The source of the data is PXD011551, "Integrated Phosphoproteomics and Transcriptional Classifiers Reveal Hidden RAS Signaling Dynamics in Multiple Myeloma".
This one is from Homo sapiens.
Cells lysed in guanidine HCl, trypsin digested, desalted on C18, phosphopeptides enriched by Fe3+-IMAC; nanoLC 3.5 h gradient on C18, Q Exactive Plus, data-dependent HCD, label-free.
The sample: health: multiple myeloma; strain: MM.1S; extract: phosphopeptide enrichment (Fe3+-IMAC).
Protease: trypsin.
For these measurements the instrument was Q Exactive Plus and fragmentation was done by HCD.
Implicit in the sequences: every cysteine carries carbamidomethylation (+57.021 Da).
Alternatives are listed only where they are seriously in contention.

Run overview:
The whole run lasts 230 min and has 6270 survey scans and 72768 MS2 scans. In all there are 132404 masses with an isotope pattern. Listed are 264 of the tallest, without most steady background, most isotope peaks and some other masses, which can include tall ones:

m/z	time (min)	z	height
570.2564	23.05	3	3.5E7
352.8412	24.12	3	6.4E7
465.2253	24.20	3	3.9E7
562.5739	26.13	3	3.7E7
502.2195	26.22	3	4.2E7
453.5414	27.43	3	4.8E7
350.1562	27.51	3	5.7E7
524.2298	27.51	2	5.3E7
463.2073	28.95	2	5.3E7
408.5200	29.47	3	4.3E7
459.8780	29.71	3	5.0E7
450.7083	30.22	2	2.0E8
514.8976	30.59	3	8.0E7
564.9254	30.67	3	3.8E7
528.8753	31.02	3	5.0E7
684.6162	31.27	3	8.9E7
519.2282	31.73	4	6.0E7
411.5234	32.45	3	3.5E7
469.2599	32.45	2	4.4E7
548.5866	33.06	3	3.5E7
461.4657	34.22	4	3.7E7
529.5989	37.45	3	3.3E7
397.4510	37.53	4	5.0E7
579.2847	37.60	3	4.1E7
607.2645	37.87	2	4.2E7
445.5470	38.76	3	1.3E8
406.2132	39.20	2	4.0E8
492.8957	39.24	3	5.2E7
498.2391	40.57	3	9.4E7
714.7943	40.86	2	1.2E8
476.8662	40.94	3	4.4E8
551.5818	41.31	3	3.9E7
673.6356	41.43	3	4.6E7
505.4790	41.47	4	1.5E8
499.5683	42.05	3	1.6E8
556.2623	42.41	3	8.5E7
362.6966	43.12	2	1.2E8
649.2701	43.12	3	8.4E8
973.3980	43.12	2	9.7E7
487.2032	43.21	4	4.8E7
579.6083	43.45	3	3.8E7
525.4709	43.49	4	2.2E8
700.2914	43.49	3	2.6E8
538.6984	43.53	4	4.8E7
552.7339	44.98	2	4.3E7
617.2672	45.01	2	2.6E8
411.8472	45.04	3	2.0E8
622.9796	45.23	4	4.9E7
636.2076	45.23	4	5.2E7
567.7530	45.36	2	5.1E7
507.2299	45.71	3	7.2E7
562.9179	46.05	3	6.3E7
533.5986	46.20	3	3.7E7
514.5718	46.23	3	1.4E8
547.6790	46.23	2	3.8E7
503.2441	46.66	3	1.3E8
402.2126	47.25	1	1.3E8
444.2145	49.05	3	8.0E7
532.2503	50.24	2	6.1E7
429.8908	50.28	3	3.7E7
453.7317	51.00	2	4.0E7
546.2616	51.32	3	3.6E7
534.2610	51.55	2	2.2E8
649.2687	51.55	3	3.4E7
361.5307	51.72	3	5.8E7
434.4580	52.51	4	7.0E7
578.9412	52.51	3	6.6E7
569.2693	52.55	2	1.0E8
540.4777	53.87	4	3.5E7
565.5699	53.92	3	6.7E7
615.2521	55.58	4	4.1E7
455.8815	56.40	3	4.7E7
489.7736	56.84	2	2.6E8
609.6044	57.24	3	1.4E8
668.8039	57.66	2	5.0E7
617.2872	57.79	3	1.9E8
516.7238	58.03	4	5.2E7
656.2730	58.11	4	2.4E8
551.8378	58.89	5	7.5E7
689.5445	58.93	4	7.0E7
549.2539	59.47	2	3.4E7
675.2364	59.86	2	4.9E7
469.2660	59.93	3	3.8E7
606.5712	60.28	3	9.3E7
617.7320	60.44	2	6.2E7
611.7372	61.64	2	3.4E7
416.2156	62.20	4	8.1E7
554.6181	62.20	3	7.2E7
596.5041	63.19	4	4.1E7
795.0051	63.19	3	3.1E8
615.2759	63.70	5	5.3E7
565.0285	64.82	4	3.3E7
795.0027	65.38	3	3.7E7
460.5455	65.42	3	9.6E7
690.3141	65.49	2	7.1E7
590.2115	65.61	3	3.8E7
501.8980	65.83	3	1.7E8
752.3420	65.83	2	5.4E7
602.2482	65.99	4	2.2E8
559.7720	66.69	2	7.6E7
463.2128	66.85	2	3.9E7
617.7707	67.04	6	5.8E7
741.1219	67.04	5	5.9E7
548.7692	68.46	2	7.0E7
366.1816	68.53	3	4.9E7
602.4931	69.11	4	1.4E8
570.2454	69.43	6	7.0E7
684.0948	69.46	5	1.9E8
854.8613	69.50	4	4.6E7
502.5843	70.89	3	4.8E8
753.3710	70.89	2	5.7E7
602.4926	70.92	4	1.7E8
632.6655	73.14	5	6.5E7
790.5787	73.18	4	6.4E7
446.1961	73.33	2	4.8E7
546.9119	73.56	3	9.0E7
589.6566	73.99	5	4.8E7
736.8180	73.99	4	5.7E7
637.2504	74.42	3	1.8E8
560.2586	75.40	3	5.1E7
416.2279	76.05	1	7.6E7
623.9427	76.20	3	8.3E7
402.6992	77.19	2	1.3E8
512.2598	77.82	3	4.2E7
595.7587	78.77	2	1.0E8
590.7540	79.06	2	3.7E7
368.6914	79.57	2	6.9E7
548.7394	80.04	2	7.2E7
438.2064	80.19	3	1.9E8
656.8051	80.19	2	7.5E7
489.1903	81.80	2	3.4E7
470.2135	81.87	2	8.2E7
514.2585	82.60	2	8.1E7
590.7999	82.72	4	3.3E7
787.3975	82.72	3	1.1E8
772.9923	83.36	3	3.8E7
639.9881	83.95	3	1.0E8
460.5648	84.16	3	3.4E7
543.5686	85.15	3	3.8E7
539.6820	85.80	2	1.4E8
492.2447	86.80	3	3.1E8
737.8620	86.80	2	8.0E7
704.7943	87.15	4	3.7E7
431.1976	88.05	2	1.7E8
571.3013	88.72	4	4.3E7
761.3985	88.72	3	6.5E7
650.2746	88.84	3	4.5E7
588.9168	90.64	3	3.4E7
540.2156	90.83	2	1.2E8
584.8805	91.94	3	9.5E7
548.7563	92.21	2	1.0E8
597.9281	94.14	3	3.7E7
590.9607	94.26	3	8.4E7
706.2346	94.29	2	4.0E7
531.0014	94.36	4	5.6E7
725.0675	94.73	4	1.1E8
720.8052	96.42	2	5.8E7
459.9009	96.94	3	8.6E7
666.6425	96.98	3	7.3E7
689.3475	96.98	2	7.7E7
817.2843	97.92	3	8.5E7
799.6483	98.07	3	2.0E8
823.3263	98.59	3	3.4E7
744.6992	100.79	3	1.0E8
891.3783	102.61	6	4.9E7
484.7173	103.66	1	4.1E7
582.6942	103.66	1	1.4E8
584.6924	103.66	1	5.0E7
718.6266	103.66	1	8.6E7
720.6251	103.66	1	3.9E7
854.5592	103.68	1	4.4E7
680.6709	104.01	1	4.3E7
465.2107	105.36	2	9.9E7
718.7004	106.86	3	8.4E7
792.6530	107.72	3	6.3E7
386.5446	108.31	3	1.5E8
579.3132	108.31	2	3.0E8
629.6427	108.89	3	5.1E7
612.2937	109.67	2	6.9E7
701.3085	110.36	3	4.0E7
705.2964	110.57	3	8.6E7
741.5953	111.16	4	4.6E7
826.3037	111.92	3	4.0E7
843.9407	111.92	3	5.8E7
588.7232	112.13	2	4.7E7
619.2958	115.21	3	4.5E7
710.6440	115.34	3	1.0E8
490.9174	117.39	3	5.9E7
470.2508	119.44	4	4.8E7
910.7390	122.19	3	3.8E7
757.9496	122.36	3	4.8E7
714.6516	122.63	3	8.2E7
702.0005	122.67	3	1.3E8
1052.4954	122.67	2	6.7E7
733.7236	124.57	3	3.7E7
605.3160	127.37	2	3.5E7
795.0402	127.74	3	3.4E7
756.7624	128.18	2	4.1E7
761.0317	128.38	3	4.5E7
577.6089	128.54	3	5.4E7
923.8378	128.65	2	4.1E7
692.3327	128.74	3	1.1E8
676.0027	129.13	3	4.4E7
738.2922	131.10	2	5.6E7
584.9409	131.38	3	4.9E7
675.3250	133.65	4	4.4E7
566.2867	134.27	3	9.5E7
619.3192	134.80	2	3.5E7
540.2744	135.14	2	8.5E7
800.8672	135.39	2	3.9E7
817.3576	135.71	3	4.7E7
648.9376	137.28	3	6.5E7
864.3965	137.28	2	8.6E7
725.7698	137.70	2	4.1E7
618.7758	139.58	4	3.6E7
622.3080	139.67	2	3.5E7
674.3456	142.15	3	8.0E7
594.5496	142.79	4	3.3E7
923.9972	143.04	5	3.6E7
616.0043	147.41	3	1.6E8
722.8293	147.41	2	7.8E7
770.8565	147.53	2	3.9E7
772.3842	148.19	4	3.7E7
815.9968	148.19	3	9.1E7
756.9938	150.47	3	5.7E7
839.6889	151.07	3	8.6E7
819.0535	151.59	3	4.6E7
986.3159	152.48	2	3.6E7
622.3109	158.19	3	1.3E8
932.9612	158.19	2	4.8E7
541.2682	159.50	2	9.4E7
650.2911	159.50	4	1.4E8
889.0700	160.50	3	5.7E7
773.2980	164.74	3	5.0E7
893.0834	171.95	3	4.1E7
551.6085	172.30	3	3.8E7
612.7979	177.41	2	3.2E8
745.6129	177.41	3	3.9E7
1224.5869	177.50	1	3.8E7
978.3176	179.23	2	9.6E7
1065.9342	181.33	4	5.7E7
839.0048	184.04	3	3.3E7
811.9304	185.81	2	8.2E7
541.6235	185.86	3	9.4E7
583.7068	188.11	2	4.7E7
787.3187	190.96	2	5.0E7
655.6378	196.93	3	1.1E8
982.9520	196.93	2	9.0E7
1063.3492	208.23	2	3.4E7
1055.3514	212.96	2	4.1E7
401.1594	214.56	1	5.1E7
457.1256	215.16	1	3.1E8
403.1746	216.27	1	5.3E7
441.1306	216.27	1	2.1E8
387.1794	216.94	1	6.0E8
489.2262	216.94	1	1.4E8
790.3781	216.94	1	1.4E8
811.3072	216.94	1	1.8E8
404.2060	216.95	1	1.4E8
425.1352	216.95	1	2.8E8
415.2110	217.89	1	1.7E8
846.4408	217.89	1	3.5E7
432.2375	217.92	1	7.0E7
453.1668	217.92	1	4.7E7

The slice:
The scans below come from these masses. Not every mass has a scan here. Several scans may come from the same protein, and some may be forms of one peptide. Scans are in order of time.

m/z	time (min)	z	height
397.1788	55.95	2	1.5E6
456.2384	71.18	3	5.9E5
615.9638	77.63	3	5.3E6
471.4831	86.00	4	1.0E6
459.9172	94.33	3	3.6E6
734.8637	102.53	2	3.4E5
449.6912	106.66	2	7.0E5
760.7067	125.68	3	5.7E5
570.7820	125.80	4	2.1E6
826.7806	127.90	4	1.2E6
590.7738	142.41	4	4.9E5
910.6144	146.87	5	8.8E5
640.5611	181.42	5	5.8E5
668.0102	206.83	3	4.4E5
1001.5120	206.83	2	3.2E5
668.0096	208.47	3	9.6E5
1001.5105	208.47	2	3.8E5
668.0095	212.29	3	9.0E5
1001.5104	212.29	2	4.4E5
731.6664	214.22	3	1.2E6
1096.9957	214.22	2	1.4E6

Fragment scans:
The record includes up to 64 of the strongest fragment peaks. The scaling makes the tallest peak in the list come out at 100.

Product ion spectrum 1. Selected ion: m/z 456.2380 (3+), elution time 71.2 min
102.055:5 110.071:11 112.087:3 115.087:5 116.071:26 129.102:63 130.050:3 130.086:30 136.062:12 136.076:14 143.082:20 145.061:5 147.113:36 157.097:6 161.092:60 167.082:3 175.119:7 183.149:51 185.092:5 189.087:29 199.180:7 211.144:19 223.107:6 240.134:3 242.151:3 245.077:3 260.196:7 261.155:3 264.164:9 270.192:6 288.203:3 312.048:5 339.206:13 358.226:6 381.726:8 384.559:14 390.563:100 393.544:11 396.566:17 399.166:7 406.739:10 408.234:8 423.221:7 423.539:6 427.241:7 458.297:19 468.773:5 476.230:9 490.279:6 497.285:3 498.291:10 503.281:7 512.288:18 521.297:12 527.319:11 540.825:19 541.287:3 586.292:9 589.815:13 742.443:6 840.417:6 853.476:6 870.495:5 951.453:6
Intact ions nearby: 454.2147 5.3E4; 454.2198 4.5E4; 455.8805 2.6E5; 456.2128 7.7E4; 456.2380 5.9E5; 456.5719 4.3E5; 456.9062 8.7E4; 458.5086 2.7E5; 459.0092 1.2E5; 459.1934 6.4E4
Fragment ions:
129.102  y1-H2O
130.086  y1-NH3
147.113  y1
161.092  a2
189.087  b2
260.196  y2
264.164  y5-H3PO4++
393.544  y10+++
458.297  y4
476.230  y8-NH3++
527.319  y5-H3PO4
540.825  y10-H3PO4++
541.287  y9++
589.815  y10++
742.443  y7-H3PO4
840.417  y7
951.453  y8-NH3
Ranking:
1) TSPIQSKS[Phospho]PTLK: almost certain, 98%
Protein: Growth arrest-specific protein 2 (GAS2, O43903)

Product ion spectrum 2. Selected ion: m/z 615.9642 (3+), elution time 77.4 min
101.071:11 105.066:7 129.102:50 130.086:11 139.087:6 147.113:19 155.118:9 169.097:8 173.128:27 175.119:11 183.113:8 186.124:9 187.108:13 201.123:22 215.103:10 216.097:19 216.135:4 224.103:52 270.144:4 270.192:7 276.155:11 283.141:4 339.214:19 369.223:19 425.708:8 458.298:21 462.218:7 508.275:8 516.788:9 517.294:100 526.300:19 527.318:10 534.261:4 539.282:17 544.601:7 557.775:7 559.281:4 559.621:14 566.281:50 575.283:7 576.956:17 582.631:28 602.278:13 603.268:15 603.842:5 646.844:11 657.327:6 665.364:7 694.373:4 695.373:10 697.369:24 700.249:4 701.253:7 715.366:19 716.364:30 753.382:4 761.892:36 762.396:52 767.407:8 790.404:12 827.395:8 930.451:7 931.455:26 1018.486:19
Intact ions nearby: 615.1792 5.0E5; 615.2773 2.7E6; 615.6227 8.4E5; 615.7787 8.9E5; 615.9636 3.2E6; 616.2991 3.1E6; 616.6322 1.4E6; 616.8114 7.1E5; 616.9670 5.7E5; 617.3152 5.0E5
Fragment ions:
101.071  Imm-Q
129.102  y1-H2O
130.086  y1-NH3
147.113  y1
187.108  a2
215.103  b2
458.298  y4
527.318  y5-H3PO4
544.601  y14+++
753.382  y6
767.407  y14-H3PO4++
Ranking:
1) VDGKTSPIQS[Phospho]KS[Phospho]PTLK: more likely than not, 65%
2) VDGKTS[Phospho]PIQSKS[Phospho]PTLK: less likely, 15%
3) VDGKT[Phospho]SPIQSKS[Phospho]PTLK: less likely, 10%
4) none of these: less likely, 10%
Protein: Growth arrest-specific protein 2 (GAS2, O43903)

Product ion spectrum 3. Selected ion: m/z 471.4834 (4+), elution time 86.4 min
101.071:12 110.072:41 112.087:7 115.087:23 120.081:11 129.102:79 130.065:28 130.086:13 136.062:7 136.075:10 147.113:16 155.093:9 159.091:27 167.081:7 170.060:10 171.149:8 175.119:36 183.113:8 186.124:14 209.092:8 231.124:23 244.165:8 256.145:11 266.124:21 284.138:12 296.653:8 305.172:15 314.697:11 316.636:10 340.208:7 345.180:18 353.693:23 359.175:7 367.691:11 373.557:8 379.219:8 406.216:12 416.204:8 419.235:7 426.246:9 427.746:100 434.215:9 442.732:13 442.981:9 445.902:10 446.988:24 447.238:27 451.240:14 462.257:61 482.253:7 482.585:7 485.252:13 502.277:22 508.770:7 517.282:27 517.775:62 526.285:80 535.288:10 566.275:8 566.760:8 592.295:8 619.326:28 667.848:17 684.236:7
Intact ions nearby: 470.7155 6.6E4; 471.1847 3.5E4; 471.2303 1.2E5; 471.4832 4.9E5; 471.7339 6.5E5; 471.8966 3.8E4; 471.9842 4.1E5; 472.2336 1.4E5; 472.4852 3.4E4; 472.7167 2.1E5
Fragment ions:
101.071  Imm-Q
110.072  Imm-H
112.087  Imm-R-NH3
159.091  Imm-W
175.119  y1
186.124  b2
256.145  int(PW-CO)
266.124  int(HQ)
284.138  int(PW)
305.172  b3-H2O
314.697  y5++
359.175  b6-NH3++
367.691  b6++
379.219  y6++
419.235  y7-NH3++
427.746  y7++
434.215  b4-NH3
446.988  precursor-H3PO4++++
447.238  precursor-H3PO4++++ M+1
451.240  b4
462.257  y8-H3PO4++
526.285  y9-H3PO4++
566.760  y9-NH3++
619.326  y10-H3PO4++
667.848  y11-H3PO4++
Ranking:
1) GKHQPWQS[Phospho]PERPLSR: almost certain, 99%
Protein: Zinc phosphodiesterase ELAC protein 2 (ELAC2, Q9BQ52)

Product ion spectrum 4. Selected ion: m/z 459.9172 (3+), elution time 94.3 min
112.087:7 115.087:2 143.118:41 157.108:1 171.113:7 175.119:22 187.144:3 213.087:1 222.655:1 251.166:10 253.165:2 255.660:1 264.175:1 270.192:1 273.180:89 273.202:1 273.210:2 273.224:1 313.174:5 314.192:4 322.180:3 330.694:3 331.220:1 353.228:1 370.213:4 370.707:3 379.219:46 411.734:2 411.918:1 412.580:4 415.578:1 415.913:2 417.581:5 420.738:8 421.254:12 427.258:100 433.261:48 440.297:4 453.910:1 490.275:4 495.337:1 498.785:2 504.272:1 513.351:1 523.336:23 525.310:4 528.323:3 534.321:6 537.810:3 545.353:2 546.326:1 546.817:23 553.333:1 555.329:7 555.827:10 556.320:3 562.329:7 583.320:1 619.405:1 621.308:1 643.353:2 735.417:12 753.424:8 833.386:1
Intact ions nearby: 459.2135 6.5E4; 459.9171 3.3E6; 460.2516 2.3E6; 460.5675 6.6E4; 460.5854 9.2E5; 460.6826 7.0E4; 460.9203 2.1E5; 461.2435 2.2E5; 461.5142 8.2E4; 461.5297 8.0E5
Fragment ions:
112.087  Imm-R-NH3
143.118  a2
157.108  y1-H2O
171.113  b2
175.119  y1
213.087  int(PD)
222.655  y3++
264.175  y4-H2O++
270.192  int(LR)
273.180  y4++
314.192  y2-NH3
322.180  y5-NH3++
330.694  y5++
331.220  y2
370.213  y6-H2O++
370.707  y6-NH3++
379.219  y6++
420.738  y7-H3PO4++
427.258  precursor-H3PO4+++
440.297  b4
453.910  precursor-H2O+++
498.785  y8-H3PO4++
523.336  b5-H3PO4
528.323  y4-NH3
545.353  y4
553.333  b10-H3PO4++
555.329  y9-H3PO4++
583.320  int(PDTIR)
621.308  b5
643.353  y5-NH3
735.417  b7-H3PO4
833.386  b7
Ranking:
1) GILRT[Phospho]PDTIRR: almost certain, 99%
Protein: Clathrin heavy chain 1 (CLTC, Q00610)

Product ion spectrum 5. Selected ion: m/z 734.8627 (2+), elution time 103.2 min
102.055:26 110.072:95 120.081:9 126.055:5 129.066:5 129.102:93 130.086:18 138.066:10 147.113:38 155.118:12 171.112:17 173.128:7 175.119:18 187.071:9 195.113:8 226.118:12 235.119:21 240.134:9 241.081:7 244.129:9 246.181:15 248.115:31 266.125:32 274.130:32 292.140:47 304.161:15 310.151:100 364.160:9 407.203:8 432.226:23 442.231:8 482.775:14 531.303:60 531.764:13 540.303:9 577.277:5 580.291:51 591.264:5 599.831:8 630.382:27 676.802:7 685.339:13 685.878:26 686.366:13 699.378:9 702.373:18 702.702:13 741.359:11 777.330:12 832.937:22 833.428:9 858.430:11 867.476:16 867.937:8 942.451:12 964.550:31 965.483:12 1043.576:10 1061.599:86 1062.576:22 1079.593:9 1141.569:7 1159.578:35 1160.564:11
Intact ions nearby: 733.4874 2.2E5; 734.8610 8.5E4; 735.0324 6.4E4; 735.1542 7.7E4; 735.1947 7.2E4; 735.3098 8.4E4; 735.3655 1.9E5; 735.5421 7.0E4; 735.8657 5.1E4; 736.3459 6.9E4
Fragment ions:
110.072  Imm-H
129.102  y1-H2O
130.086  y1-NH3
147.113  y1
195.113  int(PP)
235.119  int(HP)
246.181  y2
292.140  b3-H2O
310.151  b3
407.203  b4
482.775  y10-H3PO4++
531.303  y11-H3PO4++
531.764  y10++
580.291  y11++
599.831  y12-H3PO4++
630.382  y6
685.878  precursor-H3PO4++
964.550  y10-H3PO4
1061.599  y11-H3PO4
1141.569  y11-H2O
1159.578  y11
Ranking:
1) ATHPPPAS[Phospho]PSSLVK: almost certain, 98%
Protein: Regulator of G-protein signaling 14 (RGS14, O43566)

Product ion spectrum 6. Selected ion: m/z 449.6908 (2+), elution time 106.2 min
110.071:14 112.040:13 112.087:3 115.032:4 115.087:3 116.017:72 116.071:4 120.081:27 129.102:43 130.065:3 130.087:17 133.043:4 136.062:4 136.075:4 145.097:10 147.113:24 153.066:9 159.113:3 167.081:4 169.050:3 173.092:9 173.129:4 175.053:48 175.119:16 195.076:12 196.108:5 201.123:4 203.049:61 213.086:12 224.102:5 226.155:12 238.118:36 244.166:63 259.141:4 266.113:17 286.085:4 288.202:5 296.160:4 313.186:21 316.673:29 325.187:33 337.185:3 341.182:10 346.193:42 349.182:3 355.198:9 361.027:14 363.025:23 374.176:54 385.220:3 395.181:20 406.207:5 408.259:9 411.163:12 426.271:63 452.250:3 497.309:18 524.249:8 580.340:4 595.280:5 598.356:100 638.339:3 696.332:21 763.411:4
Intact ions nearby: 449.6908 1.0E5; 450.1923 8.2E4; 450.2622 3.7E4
Fragment ions:
129.102  y1-H2O
130.087  y1-NH3
133.043  Imm-C(cam)
145.097  int(TA-CO)
147.113  y1
173.092  int(TA)
175.053  a1
203.049  b1
226.155  y2-H2O
244.166  y2
286.085  b2-H2O
313.186  y3-H3PO4
411.163  y3
426.271  y4-H3PO4
497.309  y5-H3PO4
524.249  y4
595.280  y5
598.356  y6-H3PO4
696.332  y6
Ranking:
1) [Acetyl]-CTALS[Phospho]PK: almost certain, 99%
Protein: Growth arrest-specific protein 2 (GAS2, O43903)

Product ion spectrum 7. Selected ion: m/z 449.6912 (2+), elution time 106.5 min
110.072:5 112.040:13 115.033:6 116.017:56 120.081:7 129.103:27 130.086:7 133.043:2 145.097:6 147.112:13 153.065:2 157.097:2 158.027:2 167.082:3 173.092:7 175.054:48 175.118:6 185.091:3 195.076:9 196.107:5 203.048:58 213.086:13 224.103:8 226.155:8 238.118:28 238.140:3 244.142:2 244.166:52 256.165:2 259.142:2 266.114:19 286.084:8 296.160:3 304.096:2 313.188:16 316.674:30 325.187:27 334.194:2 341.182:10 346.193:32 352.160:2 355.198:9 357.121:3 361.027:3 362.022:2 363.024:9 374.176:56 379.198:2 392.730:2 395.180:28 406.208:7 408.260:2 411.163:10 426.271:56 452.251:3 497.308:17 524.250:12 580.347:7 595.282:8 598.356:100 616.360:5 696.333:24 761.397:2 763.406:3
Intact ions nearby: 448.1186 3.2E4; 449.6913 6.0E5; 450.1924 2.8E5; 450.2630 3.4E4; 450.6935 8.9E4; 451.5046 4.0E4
Same precursor as scan 6 and at about the same time. The peaks in common include scan 6's b1, y1, y2, y3, y4, y5 and y6.
Fragment ions:
129.103  y1-H2O
130.086  y1-NH3
133.043  Imm-C(cam)
145.097  int(TA-CO)
147.112  y1
173.092  int(TA)
175.054  a1
203.048  b1
226.155  y2-H2O
244.166  y2
286.084  b2-H2O
304.096  b2
313.188  y3-H3PO4
357.121  b3-H2O
411.163  y3
426.271  y4-H3PO4
497.308  y5-H3PO4
524.250  y4
595.282  y5
598.356  y6-H3PO4
696.333  y6
Ranking:
1) [Acetyl]-CTALS[Phospho]PK: almost certain, 99%
Protein: Growth arrest-specific protein 2 (GAS2, O43903)

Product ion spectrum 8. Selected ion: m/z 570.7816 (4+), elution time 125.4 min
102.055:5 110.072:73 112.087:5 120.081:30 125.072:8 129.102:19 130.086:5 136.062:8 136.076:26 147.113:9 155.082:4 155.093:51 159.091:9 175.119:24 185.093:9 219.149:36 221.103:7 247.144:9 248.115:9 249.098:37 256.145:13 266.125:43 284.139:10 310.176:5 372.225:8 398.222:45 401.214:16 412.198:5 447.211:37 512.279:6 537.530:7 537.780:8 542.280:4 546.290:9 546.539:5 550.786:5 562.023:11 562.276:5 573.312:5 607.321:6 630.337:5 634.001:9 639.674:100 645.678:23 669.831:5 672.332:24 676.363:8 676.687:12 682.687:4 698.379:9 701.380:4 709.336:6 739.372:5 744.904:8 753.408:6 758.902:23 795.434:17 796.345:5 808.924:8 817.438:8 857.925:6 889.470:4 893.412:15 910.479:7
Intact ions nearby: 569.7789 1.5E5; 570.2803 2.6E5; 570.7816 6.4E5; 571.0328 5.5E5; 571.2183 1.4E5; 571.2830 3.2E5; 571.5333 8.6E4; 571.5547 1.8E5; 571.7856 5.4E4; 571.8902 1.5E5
Fragment ions:
102.055  Imm-E
110.072  Imm-H
112.087  Imm-R-NH3
159.091  Imm-W
175.119  y1
248.115  b2-H2O
249.098  b2-NH3
266.125  b2
401.214  y3
412.198  int(QPW)
546.290  precursor-H3PO4++++
546.539  precursor-H3PO4++++ M+1
669.831  b11-H3PO4++
672.332  y16+++
753.408  y13-H3PO4++
817.438  y14-H3PO4++
857.925  y14-NH3++
910.479  y15-H3PO4++
Ranking:
1) HQPWQS[Phospho]PERPLSRLSPER: more likely than not, 80%
2) HQPWQSPERPLSRLS[Phospho]PER: less likely, 10%
Protein: Zinc phosphodiesterase ELAC protein 2 (ELAC2, Q9BQ52)

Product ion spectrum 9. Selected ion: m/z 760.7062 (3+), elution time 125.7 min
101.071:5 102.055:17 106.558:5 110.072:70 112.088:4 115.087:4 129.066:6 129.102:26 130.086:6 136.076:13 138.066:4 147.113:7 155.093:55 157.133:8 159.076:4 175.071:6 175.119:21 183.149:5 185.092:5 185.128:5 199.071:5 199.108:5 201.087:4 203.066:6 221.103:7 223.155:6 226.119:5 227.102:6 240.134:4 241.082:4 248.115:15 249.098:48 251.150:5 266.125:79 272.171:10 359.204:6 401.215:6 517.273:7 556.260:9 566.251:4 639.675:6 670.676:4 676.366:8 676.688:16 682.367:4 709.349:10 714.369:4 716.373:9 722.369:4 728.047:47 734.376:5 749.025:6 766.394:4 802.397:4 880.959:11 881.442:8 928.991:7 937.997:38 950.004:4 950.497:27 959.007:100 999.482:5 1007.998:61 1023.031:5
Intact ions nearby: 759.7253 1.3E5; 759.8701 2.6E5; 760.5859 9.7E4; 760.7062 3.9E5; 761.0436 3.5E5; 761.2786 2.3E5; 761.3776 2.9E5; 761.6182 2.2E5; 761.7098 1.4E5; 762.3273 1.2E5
Fragment ions:
101.071  Imm-Q
102.055  Imm-E
110.072  Imm-H
112.088  Imm-R-NH3
175.119  y1
185.092  int(SP)
199.108  int(PE-CO)
226.119  int(QP)
227.102  int(PE)
248.115  b2-H2O
249.098  b2-NH3
266.125  b2
401.215  y3
728.047  precursor-H3PO4+++
802.397  y13++
959.007  y16-H3PO4++
999.482  y16-NH3++
1007.998  y16++
1023.031  y17-H3PO4++
Ranking:
1) HQPWQSPERPLSRLS[Phospho]PER: more likely than not, 70%
2) HQPWQS[Phospho]PERPLSRLSPER: less likely, 10%
3) HQPWQSPERPLS[Phospho]RLSPER: less likely, 10%
Protein: Zinc phosphodiesterase ELAC protein 2 (ELAC2, Q9BQ52)

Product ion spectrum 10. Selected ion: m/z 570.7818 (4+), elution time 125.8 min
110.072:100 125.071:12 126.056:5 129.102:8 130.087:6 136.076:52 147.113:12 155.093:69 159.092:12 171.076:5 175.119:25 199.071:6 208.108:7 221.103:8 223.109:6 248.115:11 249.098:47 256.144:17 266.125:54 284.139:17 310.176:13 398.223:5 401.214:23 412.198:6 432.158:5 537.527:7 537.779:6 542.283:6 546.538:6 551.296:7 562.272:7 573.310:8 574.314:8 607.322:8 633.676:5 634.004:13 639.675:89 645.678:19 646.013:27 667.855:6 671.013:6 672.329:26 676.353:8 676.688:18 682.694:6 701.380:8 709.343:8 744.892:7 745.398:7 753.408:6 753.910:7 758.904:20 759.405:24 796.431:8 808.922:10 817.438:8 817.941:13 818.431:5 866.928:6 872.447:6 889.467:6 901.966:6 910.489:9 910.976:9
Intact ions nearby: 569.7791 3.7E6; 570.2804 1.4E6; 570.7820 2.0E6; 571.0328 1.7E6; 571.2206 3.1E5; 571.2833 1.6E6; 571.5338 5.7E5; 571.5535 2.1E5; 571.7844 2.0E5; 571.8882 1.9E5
Fragment ions:
110.072  Imm-H
159.092  Imm-W
175.119  y1
248.115  b2-H2O
249.098  b2-NH3
266.125  b2
401.214  y3
412.198  int(QPW)
672.329  y16+++
753.408  y13-H3PO4++
753.910  y13-H3PO4++ M+1
817.438  y14-H3PO4++
817.941  y14-H3PO4++ M+1
910.489  y15-H3PO4++
Ranking:
1) HQPWQS[Phospho]PERPLSRLSPER: more likely than not, 75%
2) HQPWQSPERPLSRLS[Phospho]PER: less likely, 10%
3) none of these: less likely, 15%
Protein: Zinc phosphodiesterase ELAC protein 2 (ELAC2, Q9BQ52)

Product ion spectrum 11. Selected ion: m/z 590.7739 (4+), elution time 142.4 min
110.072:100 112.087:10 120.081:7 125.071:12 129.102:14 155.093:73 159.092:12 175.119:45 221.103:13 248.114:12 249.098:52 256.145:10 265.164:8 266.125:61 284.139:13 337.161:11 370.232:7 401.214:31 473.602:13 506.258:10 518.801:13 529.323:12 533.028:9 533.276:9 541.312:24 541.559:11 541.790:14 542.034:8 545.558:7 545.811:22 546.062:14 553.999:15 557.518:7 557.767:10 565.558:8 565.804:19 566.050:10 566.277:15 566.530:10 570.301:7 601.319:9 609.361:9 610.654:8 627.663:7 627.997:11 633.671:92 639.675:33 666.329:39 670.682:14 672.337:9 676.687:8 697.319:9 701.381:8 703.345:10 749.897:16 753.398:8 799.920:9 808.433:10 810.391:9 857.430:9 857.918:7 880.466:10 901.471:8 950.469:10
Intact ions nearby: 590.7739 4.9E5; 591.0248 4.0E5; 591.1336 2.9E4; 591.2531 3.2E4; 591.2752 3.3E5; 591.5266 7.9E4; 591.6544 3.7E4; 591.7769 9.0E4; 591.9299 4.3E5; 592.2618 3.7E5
Fragment ions:
110.072  Imm-H
112.087  Imm-R-NH3
159.092  Imm-W
175.119  y1
248.114  b2-H2O
249.098  b2-NH3
266.125  b2
401.214  y3
506.258  y12+++
518.801  y9-H3PO4++
566.277  precursor-H3PO4++++
566.530  precursor-H3PO4++++ M+1
857.430  y14-H3PO4++
950.469  y15-H3PO4++
Ranking:
1) HQPWQS[Phospho]PERPLSRLS[Phospho]PER: about even, 60%
2) HQPWQS[Phospho]PERPLS[Phospho]RLSPER: less likely, 30%
Protein: Zinc phosphodiesterase ELAC protein 2 (ELAC2, Q9BQ52)

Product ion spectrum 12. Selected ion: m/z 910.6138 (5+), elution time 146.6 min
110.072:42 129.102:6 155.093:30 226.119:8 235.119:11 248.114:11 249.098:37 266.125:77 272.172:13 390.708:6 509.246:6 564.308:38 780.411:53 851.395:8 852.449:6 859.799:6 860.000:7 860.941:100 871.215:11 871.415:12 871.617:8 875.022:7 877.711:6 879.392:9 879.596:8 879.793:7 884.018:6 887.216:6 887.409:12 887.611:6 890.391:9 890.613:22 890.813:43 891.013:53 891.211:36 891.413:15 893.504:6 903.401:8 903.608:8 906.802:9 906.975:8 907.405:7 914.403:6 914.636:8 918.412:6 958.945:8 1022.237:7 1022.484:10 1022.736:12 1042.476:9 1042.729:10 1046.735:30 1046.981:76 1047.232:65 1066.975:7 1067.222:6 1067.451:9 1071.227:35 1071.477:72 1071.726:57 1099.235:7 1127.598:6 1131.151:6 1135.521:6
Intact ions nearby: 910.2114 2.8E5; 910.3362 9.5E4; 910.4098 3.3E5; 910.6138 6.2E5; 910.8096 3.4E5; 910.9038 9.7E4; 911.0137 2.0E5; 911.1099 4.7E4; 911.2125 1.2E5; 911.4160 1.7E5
Fragment ions:
110.072  Imm-H
248.114  b2-H2O
249.098  b2-NH3
266.125  b2
390.708  y7++
564.308  y10++
780.411  y7
877.711  b21+++
890.613  precursor-H3PO4^5
890.813  precursor-H3PO4^5 M+1
891.013  precursor-H3PO4^5 M+2
891.211  precursor-H3PO4^5 M+3
893.504  y8
906.802  precursor-NH3^5
958.945  y17++
1127.598  y10
Ranking:
1) HQPWQS[Phospho]PERPLSRLS[Phospho]PERSSDSESNENEPHLPHGVSQR at M+2: less likely, 30%
2) HQPWQS[Phospho]PERPLS[Phospho]RLSPERSSDSESNENEPHLPHGVSQR at M+2: less likely, 10%
3) HQPWQS[Phospho]PERPLSRLSPERS[Phospho]SDSESNENEPHLPHGVSQR at M+2: less likely, 5%
4) HQPWQS[Phospho]PERPLSRLSPERSS[Phospho]DSESNENEPHLPHGVSQR at M+2: less likely, 5%
5) none of these: about even, 50%
Protein: Zinc phosphodiesterase ELAC protein 2 (ELAC2, Q9BQ52), if the peptide is right

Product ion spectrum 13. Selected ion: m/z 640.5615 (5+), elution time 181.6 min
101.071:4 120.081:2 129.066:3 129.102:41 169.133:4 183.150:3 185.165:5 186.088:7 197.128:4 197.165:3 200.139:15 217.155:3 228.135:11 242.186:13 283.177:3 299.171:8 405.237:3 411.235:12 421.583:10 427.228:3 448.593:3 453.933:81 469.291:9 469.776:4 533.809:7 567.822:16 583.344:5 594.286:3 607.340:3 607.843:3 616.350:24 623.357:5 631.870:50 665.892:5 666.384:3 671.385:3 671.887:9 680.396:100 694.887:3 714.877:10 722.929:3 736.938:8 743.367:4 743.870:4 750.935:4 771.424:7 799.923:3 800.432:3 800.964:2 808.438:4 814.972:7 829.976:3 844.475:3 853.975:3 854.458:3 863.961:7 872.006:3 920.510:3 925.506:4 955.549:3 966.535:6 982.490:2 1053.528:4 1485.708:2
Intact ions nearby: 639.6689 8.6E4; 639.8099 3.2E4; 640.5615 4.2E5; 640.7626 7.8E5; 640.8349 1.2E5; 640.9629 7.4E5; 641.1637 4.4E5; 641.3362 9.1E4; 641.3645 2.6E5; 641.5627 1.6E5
Fragment ions:
101.071  Imm-Q
129.102  y1-H2O
169.133  int(PV-CO)
186.088  int(GQ)
197.128  int(PV)
200.139  y3-NH3++
242.186  b2
283.177  int(KPG)
299.171  int(LGQ)
421.583  y12+++
453.933  y13+++
469.291  y9++
533.809  y10++
583.344  y11++
623.357  y12-NH3++
631.870  y12++
665.892  b13-H3PO4++
671.385  y13-H2O++
671.887  y13-NH3++
680.396  y13++
714.877  b13++
736.938  y14++
750.935  b15-H3PO4++
771.424  b14++
799.923  b15++
800.432  b15++ M+1
800.964  y15++
814.972  b16-H3PO4++
863.961  b16++
920.510  b17++
Ranking:
1) LKPGKS[Phospho]LPLGVEELGQLPPVEGPGGRPLRK: highly likely, 90%
Protein: Regulator of G-protein signaling 14 (RGS14, O43566)

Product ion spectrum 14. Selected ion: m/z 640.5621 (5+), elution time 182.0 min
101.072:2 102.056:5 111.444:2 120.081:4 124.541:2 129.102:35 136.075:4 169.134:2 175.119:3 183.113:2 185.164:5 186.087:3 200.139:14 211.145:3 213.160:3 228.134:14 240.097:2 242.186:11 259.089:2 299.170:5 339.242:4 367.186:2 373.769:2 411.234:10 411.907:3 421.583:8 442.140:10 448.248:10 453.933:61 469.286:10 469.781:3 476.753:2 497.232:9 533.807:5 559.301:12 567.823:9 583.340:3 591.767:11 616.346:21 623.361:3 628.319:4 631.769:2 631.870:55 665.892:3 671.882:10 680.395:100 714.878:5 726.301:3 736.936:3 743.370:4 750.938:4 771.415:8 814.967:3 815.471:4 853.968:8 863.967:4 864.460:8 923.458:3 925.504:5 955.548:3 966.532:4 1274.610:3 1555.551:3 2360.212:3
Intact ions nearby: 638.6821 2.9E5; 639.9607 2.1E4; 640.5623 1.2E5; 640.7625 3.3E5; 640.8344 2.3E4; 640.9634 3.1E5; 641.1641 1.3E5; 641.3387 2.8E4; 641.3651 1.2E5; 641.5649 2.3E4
Same precursor as scan 13 and at about the same time. The peaks in common include scan 13's y9++, y10++, y11++, y12++, y12+++, y13++, y13+++ and y14++.
Fragment ions:
101.072  Imm-Q
102.056  Imm-E
129.102  y1-H2O
186.087  int(GQ)
200.139  y3-NH3++
211.145  int(LP)
242.186  b2
299.170  int(LGQ)
339.242  b3
421.583  y12+++
453.933  y13+++
469.286  y9++
533.807  y10++
583.340  y11++
623.361  y12-NH3++
631.870  y12++
665.892  b13-H3PO4++
671.882  y13-NH3++
680.395  y13++
714.878  b13++
736.936  y14++
750.938  b15-H3PO4++
771.415  b14++
814.967  b16-H3PO4++
815.471  b16-H3PO4++ M+1
863.967  b16++
Ranking:
1) LKPGKS[Phospho]LPLGVEELGQLPPVEGPGGRPLRK: highly likely, 90%
Protein: Regulator of G-protein signaling 14 (RGS14, O43566)

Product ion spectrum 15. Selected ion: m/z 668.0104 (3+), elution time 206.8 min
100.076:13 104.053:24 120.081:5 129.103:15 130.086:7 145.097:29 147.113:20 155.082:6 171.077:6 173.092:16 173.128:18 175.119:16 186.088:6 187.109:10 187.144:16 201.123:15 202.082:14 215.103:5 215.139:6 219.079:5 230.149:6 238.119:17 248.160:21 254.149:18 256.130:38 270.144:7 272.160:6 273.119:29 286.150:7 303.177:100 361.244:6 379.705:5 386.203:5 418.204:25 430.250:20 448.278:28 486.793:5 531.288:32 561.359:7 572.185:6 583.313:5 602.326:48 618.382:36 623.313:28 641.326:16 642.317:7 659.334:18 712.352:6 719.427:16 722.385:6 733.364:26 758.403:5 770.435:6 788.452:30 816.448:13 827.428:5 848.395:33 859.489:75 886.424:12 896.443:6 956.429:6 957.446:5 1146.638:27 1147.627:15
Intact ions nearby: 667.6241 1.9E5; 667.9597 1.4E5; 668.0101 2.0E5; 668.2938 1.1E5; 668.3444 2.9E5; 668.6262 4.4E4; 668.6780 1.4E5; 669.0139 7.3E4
Fragment ions:
129.103  y1-H2O
130.086  y1-NH3
145.097  a2
147.113  y1
155.082  b2-H2O
173.092  b2
173.128  int(LS-CO)
186.088  int(NA)
187.109  int(VS)
187.144  int(TL-CO)
201.123  int(LS)
202.082  int(SN)
215.139  int(TL)
230.149  y2-H2O
248.160  y2
254.149  int(SLA-H2O)
256.130  b3-H2O
272.160  int(SLA)
273.119  int(SNA)
361.244  y3
386.203  int(LSNA)
430.250  y9-H3PO4++
448.278  y4
486.793  y10-H3PO4++
561.359  y5
618.382  y6
641.326  b7-H2O
642.317  b7-NH3
659.334  b7
719.427  y7
758.403  b8
788.452  y8-H3PO4
827.428  b9-H2O
859.489  y9-H3PO4
886.424  y8
1146.638  y12-H3PO4
Ranking:
1) ATTLSNAVSSLAS[Phospho]TGLSLTK: almost certain, 99%
Protein: Phosphatidylinositol-binding clathrin assembly protein (PICALM, Q13492)

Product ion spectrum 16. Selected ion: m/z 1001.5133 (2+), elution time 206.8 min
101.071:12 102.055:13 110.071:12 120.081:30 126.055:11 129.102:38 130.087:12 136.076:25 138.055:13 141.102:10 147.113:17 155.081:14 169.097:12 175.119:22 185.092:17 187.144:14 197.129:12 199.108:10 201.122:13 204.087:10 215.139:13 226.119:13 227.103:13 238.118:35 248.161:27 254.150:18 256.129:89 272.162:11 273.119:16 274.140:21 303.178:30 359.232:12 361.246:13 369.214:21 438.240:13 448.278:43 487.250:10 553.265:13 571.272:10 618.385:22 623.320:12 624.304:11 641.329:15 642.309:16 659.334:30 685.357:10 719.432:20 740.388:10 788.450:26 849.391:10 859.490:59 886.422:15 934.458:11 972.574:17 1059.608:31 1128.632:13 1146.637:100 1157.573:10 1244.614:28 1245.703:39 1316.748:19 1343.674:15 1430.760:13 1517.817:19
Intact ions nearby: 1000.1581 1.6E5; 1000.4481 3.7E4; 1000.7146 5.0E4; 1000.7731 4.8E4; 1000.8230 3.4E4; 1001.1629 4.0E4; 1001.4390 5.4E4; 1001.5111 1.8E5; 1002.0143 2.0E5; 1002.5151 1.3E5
Same neutral mass as scan 15, in a different charge state and at about the same time. Shared peaks include scan 15's b7, y1, y2, y3, y4, y6, y7 and y8.
Fragment ions:
129.102  y1-H2O
130.087  y1-NH3
147.113  y1
155.081  b2-H2O
187.144  int(TL-CO)
197.129  int(TL-H2O)
201.122  int(LS)
215.139  int(TL)
248.161  y2
254.150  int(SLA-H2O)
256.129  b3-H2O
272.162  int(SLA)
273.119  int(SNA)
274.140  b3
361.246  y3
369.214  b4-H2O
448.278  y4
571.272  b6-NH3
618.385  y6
641.329  b7-H2O
642.309  b7-NH3
659.334  b7
719.432  y7
740.388  b8-H2O
788.450  y8-H3PO4
859.490  y9-H3PO4
886.422  y8
972.574  y10-H3PO4
1059.608  y11-H3PO4
1146.637  y12-H3PO4
1157.573  y11
1244.614  y12
1245.703  y13-H3PO4
1316.748  y14-H3PO4
1343.674  y13
1517.817  y16-H3PO4
Ranking:
1) ATTLSNAVSSLAS[Phospho]TGLSLTK: more likely than not, 70%
2) ATTLSNAVSSLAST[Phospho]GLSLTK: less likely, 25%
Protein: Phosphatidylinositol-binding clathrin assembly protein (PICALM, Q13492)

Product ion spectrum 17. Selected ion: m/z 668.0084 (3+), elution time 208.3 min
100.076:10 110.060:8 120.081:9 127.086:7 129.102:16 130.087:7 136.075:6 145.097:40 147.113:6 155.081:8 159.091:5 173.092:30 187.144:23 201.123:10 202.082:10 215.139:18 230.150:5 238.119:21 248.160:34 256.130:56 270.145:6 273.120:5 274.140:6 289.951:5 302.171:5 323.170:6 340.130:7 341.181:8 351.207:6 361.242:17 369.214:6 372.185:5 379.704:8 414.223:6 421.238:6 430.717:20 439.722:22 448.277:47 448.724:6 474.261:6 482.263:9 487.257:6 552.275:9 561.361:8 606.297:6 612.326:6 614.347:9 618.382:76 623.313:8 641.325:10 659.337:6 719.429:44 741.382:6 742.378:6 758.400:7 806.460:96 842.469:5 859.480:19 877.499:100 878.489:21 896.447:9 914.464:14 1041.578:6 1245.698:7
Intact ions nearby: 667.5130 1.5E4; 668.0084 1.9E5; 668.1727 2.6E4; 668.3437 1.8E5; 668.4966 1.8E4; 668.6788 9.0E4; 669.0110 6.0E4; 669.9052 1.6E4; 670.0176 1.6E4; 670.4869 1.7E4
Same precursor as scan 15, but 2 min later. A modification may sit on another residue here, which would move the fragments between the two sites. Shared peaks include scan 15's b8, y1, y2, y3, y4, y5, y6 and y7.
Fragment ions:
129.102  y1-H2O
130.087  y1-NH3
145.097  a2
147.113  y1
155.081  b2-H2O
173.092  b2
187.144  int(TL-CO)
201.123  int(LS)
202.082  int(SN)
215.139  int(TL)
230.150  y2-H2O
248.160  y2
256.130  b3-H2O
273.120  int(SNA)
274.140  b3
302.171  int(TLS)
361.242  y3
369.214  b4-H2O
372.185  int(SNAV)
448.277  y4
474.261  b5
561.361  y5
618.382  y6
641.325  b7-H2O
659.337  b7
719.429  y7
741.382  b8-NH3
758.400  b8
806.460  y8
859.480  y9-H2O
877.499  y9
914.464  b10-H3PO4
1245.698  y13-H3PO4
Ranking:
1) ATTLSNAVS[Phospho]SLASTGLSLTK: more likely than not, 70%
2) ATTLSNAVSS[Phospho]LASTGLSLTK: less likely, 25%
Protein: Phosphatidylinositol-binding clathrin assembly protein (PICALM, Q13492)

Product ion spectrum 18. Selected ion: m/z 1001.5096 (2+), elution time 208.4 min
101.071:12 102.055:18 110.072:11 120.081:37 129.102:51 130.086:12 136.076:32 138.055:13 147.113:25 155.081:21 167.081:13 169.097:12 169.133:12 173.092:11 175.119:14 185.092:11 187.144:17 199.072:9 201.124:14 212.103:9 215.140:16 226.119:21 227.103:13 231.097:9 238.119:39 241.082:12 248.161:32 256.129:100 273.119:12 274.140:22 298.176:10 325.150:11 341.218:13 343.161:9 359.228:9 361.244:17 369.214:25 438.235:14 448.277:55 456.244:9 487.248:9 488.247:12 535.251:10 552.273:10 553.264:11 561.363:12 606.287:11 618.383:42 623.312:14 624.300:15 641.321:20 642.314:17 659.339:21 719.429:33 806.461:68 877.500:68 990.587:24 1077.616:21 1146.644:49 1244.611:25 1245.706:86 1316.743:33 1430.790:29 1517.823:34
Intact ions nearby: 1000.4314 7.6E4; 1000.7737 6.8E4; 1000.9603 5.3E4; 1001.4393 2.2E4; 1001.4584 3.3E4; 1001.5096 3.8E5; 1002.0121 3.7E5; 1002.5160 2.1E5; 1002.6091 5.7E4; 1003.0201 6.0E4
Same neutral mass as scan 15, in a different charge state, but 2 min later. A modification may sit on another residue here, which would move the fragments between the two sites. The peaks in common include that scan's b7, y1, y2, y3, y4, y5, y6 and y7.
Fragment ions:
129.102  y1-H2O
130.086  y1-NH3
147.113  y1
155.081  b2-H2O
173.092  b2
187.144  int(TL-CO)
201.124  int(LS)
215.140  int(TL)
248.161  y2
256.129  b3-H2O
273.119  int(SNA)
274.140  b3
361.244  y3
369.214  b4-H2O
448.277  y4
456.244  b5-H2O
561.363  y5
618.383  y6
641.321  b7-H2O
642.314  b7-NH3
659.339  b7
719.429  y7
806.461  y8
877.500  y9
990.587  y10
1077.616  y11
1146.644  y12-H3PO4
1244.611  y12
1245.706  y13-H3PO4
1316.743  y14-H3PO4
1430.790  y15-H3PO4
1517.823  y16-H3PO4
Ranking:
1) ATTLSNAVS[Phospho]SLASTGLSLTK: highly likely, 95%
Protein: Phosphatidylinositol-binding clathrin assembly protein (PICALM, Q13492)

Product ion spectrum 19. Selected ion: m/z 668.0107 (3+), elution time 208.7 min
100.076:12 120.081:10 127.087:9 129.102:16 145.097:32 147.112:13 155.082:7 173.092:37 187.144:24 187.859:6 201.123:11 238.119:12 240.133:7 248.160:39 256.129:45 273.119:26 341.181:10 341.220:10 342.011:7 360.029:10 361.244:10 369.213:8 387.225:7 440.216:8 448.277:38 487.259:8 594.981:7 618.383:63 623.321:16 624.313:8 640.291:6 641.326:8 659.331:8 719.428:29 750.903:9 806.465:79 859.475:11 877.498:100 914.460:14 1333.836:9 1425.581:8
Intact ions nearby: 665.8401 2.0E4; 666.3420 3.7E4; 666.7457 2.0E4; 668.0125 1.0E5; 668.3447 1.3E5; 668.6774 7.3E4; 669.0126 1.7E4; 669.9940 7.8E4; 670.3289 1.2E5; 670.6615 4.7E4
Same precursor as scan 15, but 2 min later. A modification may sit on another residue here, which would move the fragments between the two sites. Recurring here: that scan's b2, b7, y1, y2, y3, y4, y6 and y7.
Fragment ions:
129.102  y1-H2O
145.097  a2
147.112  y1
155.082  b2-H2O
173.092  b2
201.123  int(LS)
248.160  y2
256.129  b3-H2O
273.119  int(SNA)
361.244  y3
369.213  b4-H2O
387.225  b4
448.277  y4
618.383  y6
641.326  b7-H2O
659.331  b7
719.428  y7
806.465  y8
877.498  y9
914.460  b10-H3PO4
Ranking:
1) ATTLSNAVS[Phospho]SLASTGLSLTK: more likely than not, 75%
2) ATTLSNAVSS[Phospho]LASTGLSLTK: less likely, 20%
Protein: Phosphatidylinositol-binding clathrin assembly protein (PICALM, Q13492)

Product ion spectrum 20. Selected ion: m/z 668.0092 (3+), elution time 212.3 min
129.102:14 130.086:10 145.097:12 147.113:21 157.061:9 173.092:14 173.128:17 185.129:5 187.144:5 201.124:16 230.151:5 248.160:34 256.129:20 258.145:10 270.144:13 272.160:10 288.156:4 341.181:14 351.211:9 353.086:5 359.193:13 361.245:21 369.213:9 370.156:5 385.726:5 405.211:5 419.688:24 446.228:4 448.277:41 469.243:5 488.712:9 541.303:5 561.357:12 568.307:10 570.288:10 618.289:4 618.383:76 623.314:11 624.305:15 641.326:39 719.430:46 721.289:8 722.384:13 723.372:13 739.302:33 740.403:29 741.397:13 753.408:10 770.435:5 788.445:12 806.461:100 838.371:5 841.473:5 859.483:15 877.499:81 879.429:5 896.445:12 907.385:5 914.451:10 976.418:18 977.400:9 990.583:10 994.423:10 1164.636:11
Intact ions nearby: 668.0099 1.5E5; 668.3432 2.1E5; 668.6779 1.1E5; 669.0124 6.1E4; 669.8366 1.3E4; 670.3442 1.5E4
Same neutral mass as scan 18, in a different charge state, but 4 min later. A modification may sit on another residue here, which would move the fragments between the two sites. Shared peaks include scan 18's y3, y4, y5, y6, y7, y8, y9 and y10.
Fragment ions:
129.102  y1-H2O
130.086  y1-NH3
145.097  a2
147.113  y1
173.092  b2
173.128  int(SL-CO)
185.129  int(LA)
201.124  int(SL)
230.151  y2-H2O
248.160  y2
256.129  b3-H2O
258.145  int(AVS)
270.144  int(SSL-H2O)
272.160  int(SLA)
288.156  int(SSL)
351.211  y7-H2O++
353.086  int(S[Phospho]NA)
359.193  int(SSLA)
361.245  y3
369.213  b4-H2O
448.277  y4
561.357  y5
570.288  b6-H3PO4
618.383  y6
641.326  b7-H3PO4
719.430  y7
721.289  b7-H2O
739.302  b7
788.445  y8-H2O
806.461  y8
838.371  b8
859.483  y9-H2O
877.499  y9
907.385  b9-H2O
914.451  b10-H3PO4
990.583  y10
994.423  b10-H2O
Ranking:
1) ATTLS[Phospho]NAVSSLASTGLSLTK: about even, 50%
2) ATT[Phospho]LSNAVSSLASTGLSLTK: about even, 45%
Protein: Phosphatidylinositol-binding clathrin assembly protein (PICALM, Q13492)

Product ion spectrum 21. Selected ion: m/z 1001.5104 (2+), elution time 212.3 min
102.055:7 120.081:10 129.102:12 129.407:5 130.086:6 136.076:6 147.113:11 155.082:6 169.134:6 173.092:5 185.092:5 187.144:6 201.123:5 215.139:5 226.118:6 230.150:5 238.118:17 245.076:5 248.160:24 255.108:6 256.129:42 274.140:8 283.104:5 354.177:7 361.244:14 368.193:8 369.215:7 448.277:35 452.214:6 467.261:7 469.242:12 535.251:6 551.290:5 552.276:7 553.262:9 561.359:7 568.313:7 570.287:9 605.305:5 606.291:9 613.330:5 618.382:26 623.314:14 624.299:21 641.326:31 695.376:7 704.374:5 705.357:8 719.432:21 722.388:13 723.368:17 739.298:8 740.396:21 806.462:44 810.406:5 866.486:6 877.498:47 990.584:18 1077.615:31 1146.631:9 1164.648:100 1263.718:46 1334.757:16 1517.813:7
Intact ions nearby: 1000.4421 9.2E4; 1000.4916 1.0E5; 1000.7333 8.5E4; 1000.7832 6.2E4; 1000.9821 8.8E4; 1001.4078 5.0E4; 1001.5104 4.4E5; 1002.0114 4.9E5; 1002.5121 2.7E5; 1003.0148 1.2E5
The same precursor as scan 18, but 4 min later. A modification may sit on another residue here, which would move the fragments between the two sites. Shared peaks include that scan's y4, y5, y6, y7, y8, y9, y10 and y11.
Fragment ions:
129.102  y1-H2O
130.086  y1-NH3
147.113  y1
155.082  b2-H2O
173.092  b2
187.144  int(TL-CO)
201.123  int(SL)
215.139  int(TL)
230.150  y2-H2O
248.160  y2
256.129  b3-H2O
274.140  b3
361.244  y3
369.215  b4-H2O
448.277  y4
561.359  y5
570.287  b6-H3PO4
618.382  y6
641.326  b7-H3PO4
719.432  y7
739.298  b7
740.396  b8-H3PO4
806.462  y8
866.486  y18-H3PO4++
877.498  y9
990.584  y10
1077.615  y11
1146.631  y12-H2O
1164.648  y12
1263.718  y13
1334.757  y14
1517.813  y16-H3PO4
Ranking:
1) ATTLS[Phospho]NAVSSLASTGLSLTK: almost certain, 98%
Protein: Phosphatidylinositol-binding clathrin assembly protein (PICALM, Q13492)

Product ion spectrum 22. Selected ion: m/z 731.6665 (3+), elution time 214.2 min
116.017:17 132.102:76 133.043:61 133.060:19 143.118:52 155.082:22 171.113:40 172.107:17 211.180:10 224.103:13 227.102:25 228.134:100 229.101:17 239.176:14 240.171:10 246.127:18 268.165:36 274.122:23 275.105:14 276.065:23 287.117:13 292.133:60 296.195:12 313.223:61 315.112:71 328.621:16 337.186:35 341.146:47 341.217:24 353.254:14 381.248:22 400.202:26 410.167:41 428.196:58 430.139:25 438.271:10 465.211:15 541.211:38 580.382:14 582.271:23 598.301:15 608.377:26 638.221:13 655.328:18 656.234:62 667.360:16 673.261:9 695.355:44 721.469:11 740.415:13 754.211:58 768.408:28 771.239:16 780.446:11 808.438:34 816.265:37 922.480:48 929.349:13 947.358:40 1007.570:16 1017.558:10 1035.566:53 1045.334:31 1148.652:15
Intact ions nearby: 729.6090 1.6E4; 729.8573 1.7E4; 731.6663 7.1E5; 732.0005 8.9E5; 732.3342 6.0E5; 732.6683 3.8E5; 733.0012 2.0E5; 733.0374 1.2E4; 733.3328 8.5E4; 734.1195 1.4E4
Fragment ions:
132.102  y1
133.043  Imm-C(cam)
143.118  a2
171.113  b2
228.134  b3
268.165  int(GLP)
274.122  y2-H2O
292.133  y2
313.223  a4
315.112  int(PGC)
341.146  int(PEN)
341.217  b4
381.248  int(LGLP)
428.196  int(LPGC)
438.271  b5
582.271  int(PGCIPG)
655.328  b7
740.415  a8
754.211  int(PENS[Phospho]MD)
768.408  b8
922.480  b10
947.358  y8-H3PO4
1007.570  a11
1017.558  b11-H2O
1035.566  b11
1045.334  y8
1148.652  b12
Ranking:
1) GLGLPGCIPGLLPENS[Phospho]MDCI: almost certain, 99%
Protein: Histone chaperone ASF1B (ASF1B, Q9NVP2)

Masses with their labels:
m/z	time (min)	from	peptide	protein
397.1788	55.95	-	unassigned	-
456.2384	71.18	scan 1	TSPIQSKS[Phospho]PTLK	GAS2
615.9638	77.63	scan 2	VDGKTSPIQS[Phospho]KS[Phospho]PTLK (site uncertain)	GAS2
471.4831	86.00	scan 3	GKHQPWQS[Phospho]PERPLSR	ELAC2
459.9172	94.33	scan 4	GILRT[Phospho]PDTIRR	CLTC
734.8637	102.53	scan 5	ATHPPPAS[Phospho]PSSLVK	RGS14
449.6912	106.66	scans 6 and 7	[Acetyl]-CTALS[Phospho]PK	GAS2
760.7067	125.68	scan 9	HQPWQSPERPLSRLS[Phospho]PER (site uncertain)	ELAC2
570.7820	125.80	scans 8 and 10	HQPWQS[Phospho]PERPLSRLSPER (site uncertain)	ELAC2
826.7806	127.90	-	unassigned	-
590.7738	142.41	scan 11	HQPWQS[Phospho]PERPLSRLS[Phospho]PER (site uncertain)	ELAC2
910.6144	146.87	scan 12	HQPWQS[Phospho]PERPLSRLS[Phospho]PERSSDSESNENEPHLPHGVSQR at M+2 (only a guess)	ELAC2, if the peptide is right
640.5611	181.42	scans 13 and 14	LKPGKS[Phospho]LPLGVEELGQLPPVEGPGGRPLRK	RGS14
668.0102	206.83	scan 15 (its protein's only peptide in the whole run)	ATTLSNAVSSLAS[Phospho]TGLSLTK	PICALM (rests on one peptide)
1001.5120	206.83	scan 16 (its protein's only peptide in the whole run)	ATTLSNAVSSLAS[Phospho]TGLSLTK (site uncertain)	PICALM (rests on one peptide)
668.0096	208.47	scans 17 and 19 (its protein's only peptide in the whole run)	ATTLSNAVS[Phospho]SLASTGLSLTK (site uncertain)	PICALM (rests on one peptide)
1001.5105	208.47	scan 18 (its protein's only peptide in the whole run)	ATTLSNAVS[Phospho]SLASTGLSLTK	PICALM (rests on one peptide)
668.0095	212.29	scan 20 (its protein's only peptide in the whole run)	ATTLS[Phospho]NAVSSLASTGLSLTK (site uncertain)	PICALM (rests on one peptide)
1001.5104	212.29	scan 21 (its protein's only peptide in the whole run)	ATTLS[Phospho]NAVSSLASTGLSLTK	PICALM (rests on one peptide)
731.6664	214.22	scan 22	GLGLPGCIPGLLPENS[Phospho]MDCI	ASF1B
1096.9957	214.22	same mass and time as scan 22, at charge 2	GLGLPGCIPGLLPENS[Phospho]MDCI	ASF1B

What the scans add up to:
- Scans 1, 2, 6 and 7: 3 peptides of Growth arrest-specific protein 2 (GAS2, O43903). These scans cover residues 2-8 and 277-292 of its 313 residues.
- Scans 3, 8, 9, 10 and 11: 2 peptides of Zinc phosphodiesterase ELAC protein 2 (ELAC2, Q9BQ52). These scans cover residues 192-211 of its 826 residues. Scan 12 may belong here too.
- Scans 5, 13 and 14: 2 peptides of Regulator of G-protein signaling 14 (RGS14, O43566). These scans cover residues 213-242 and 471-484 of its 566 residues.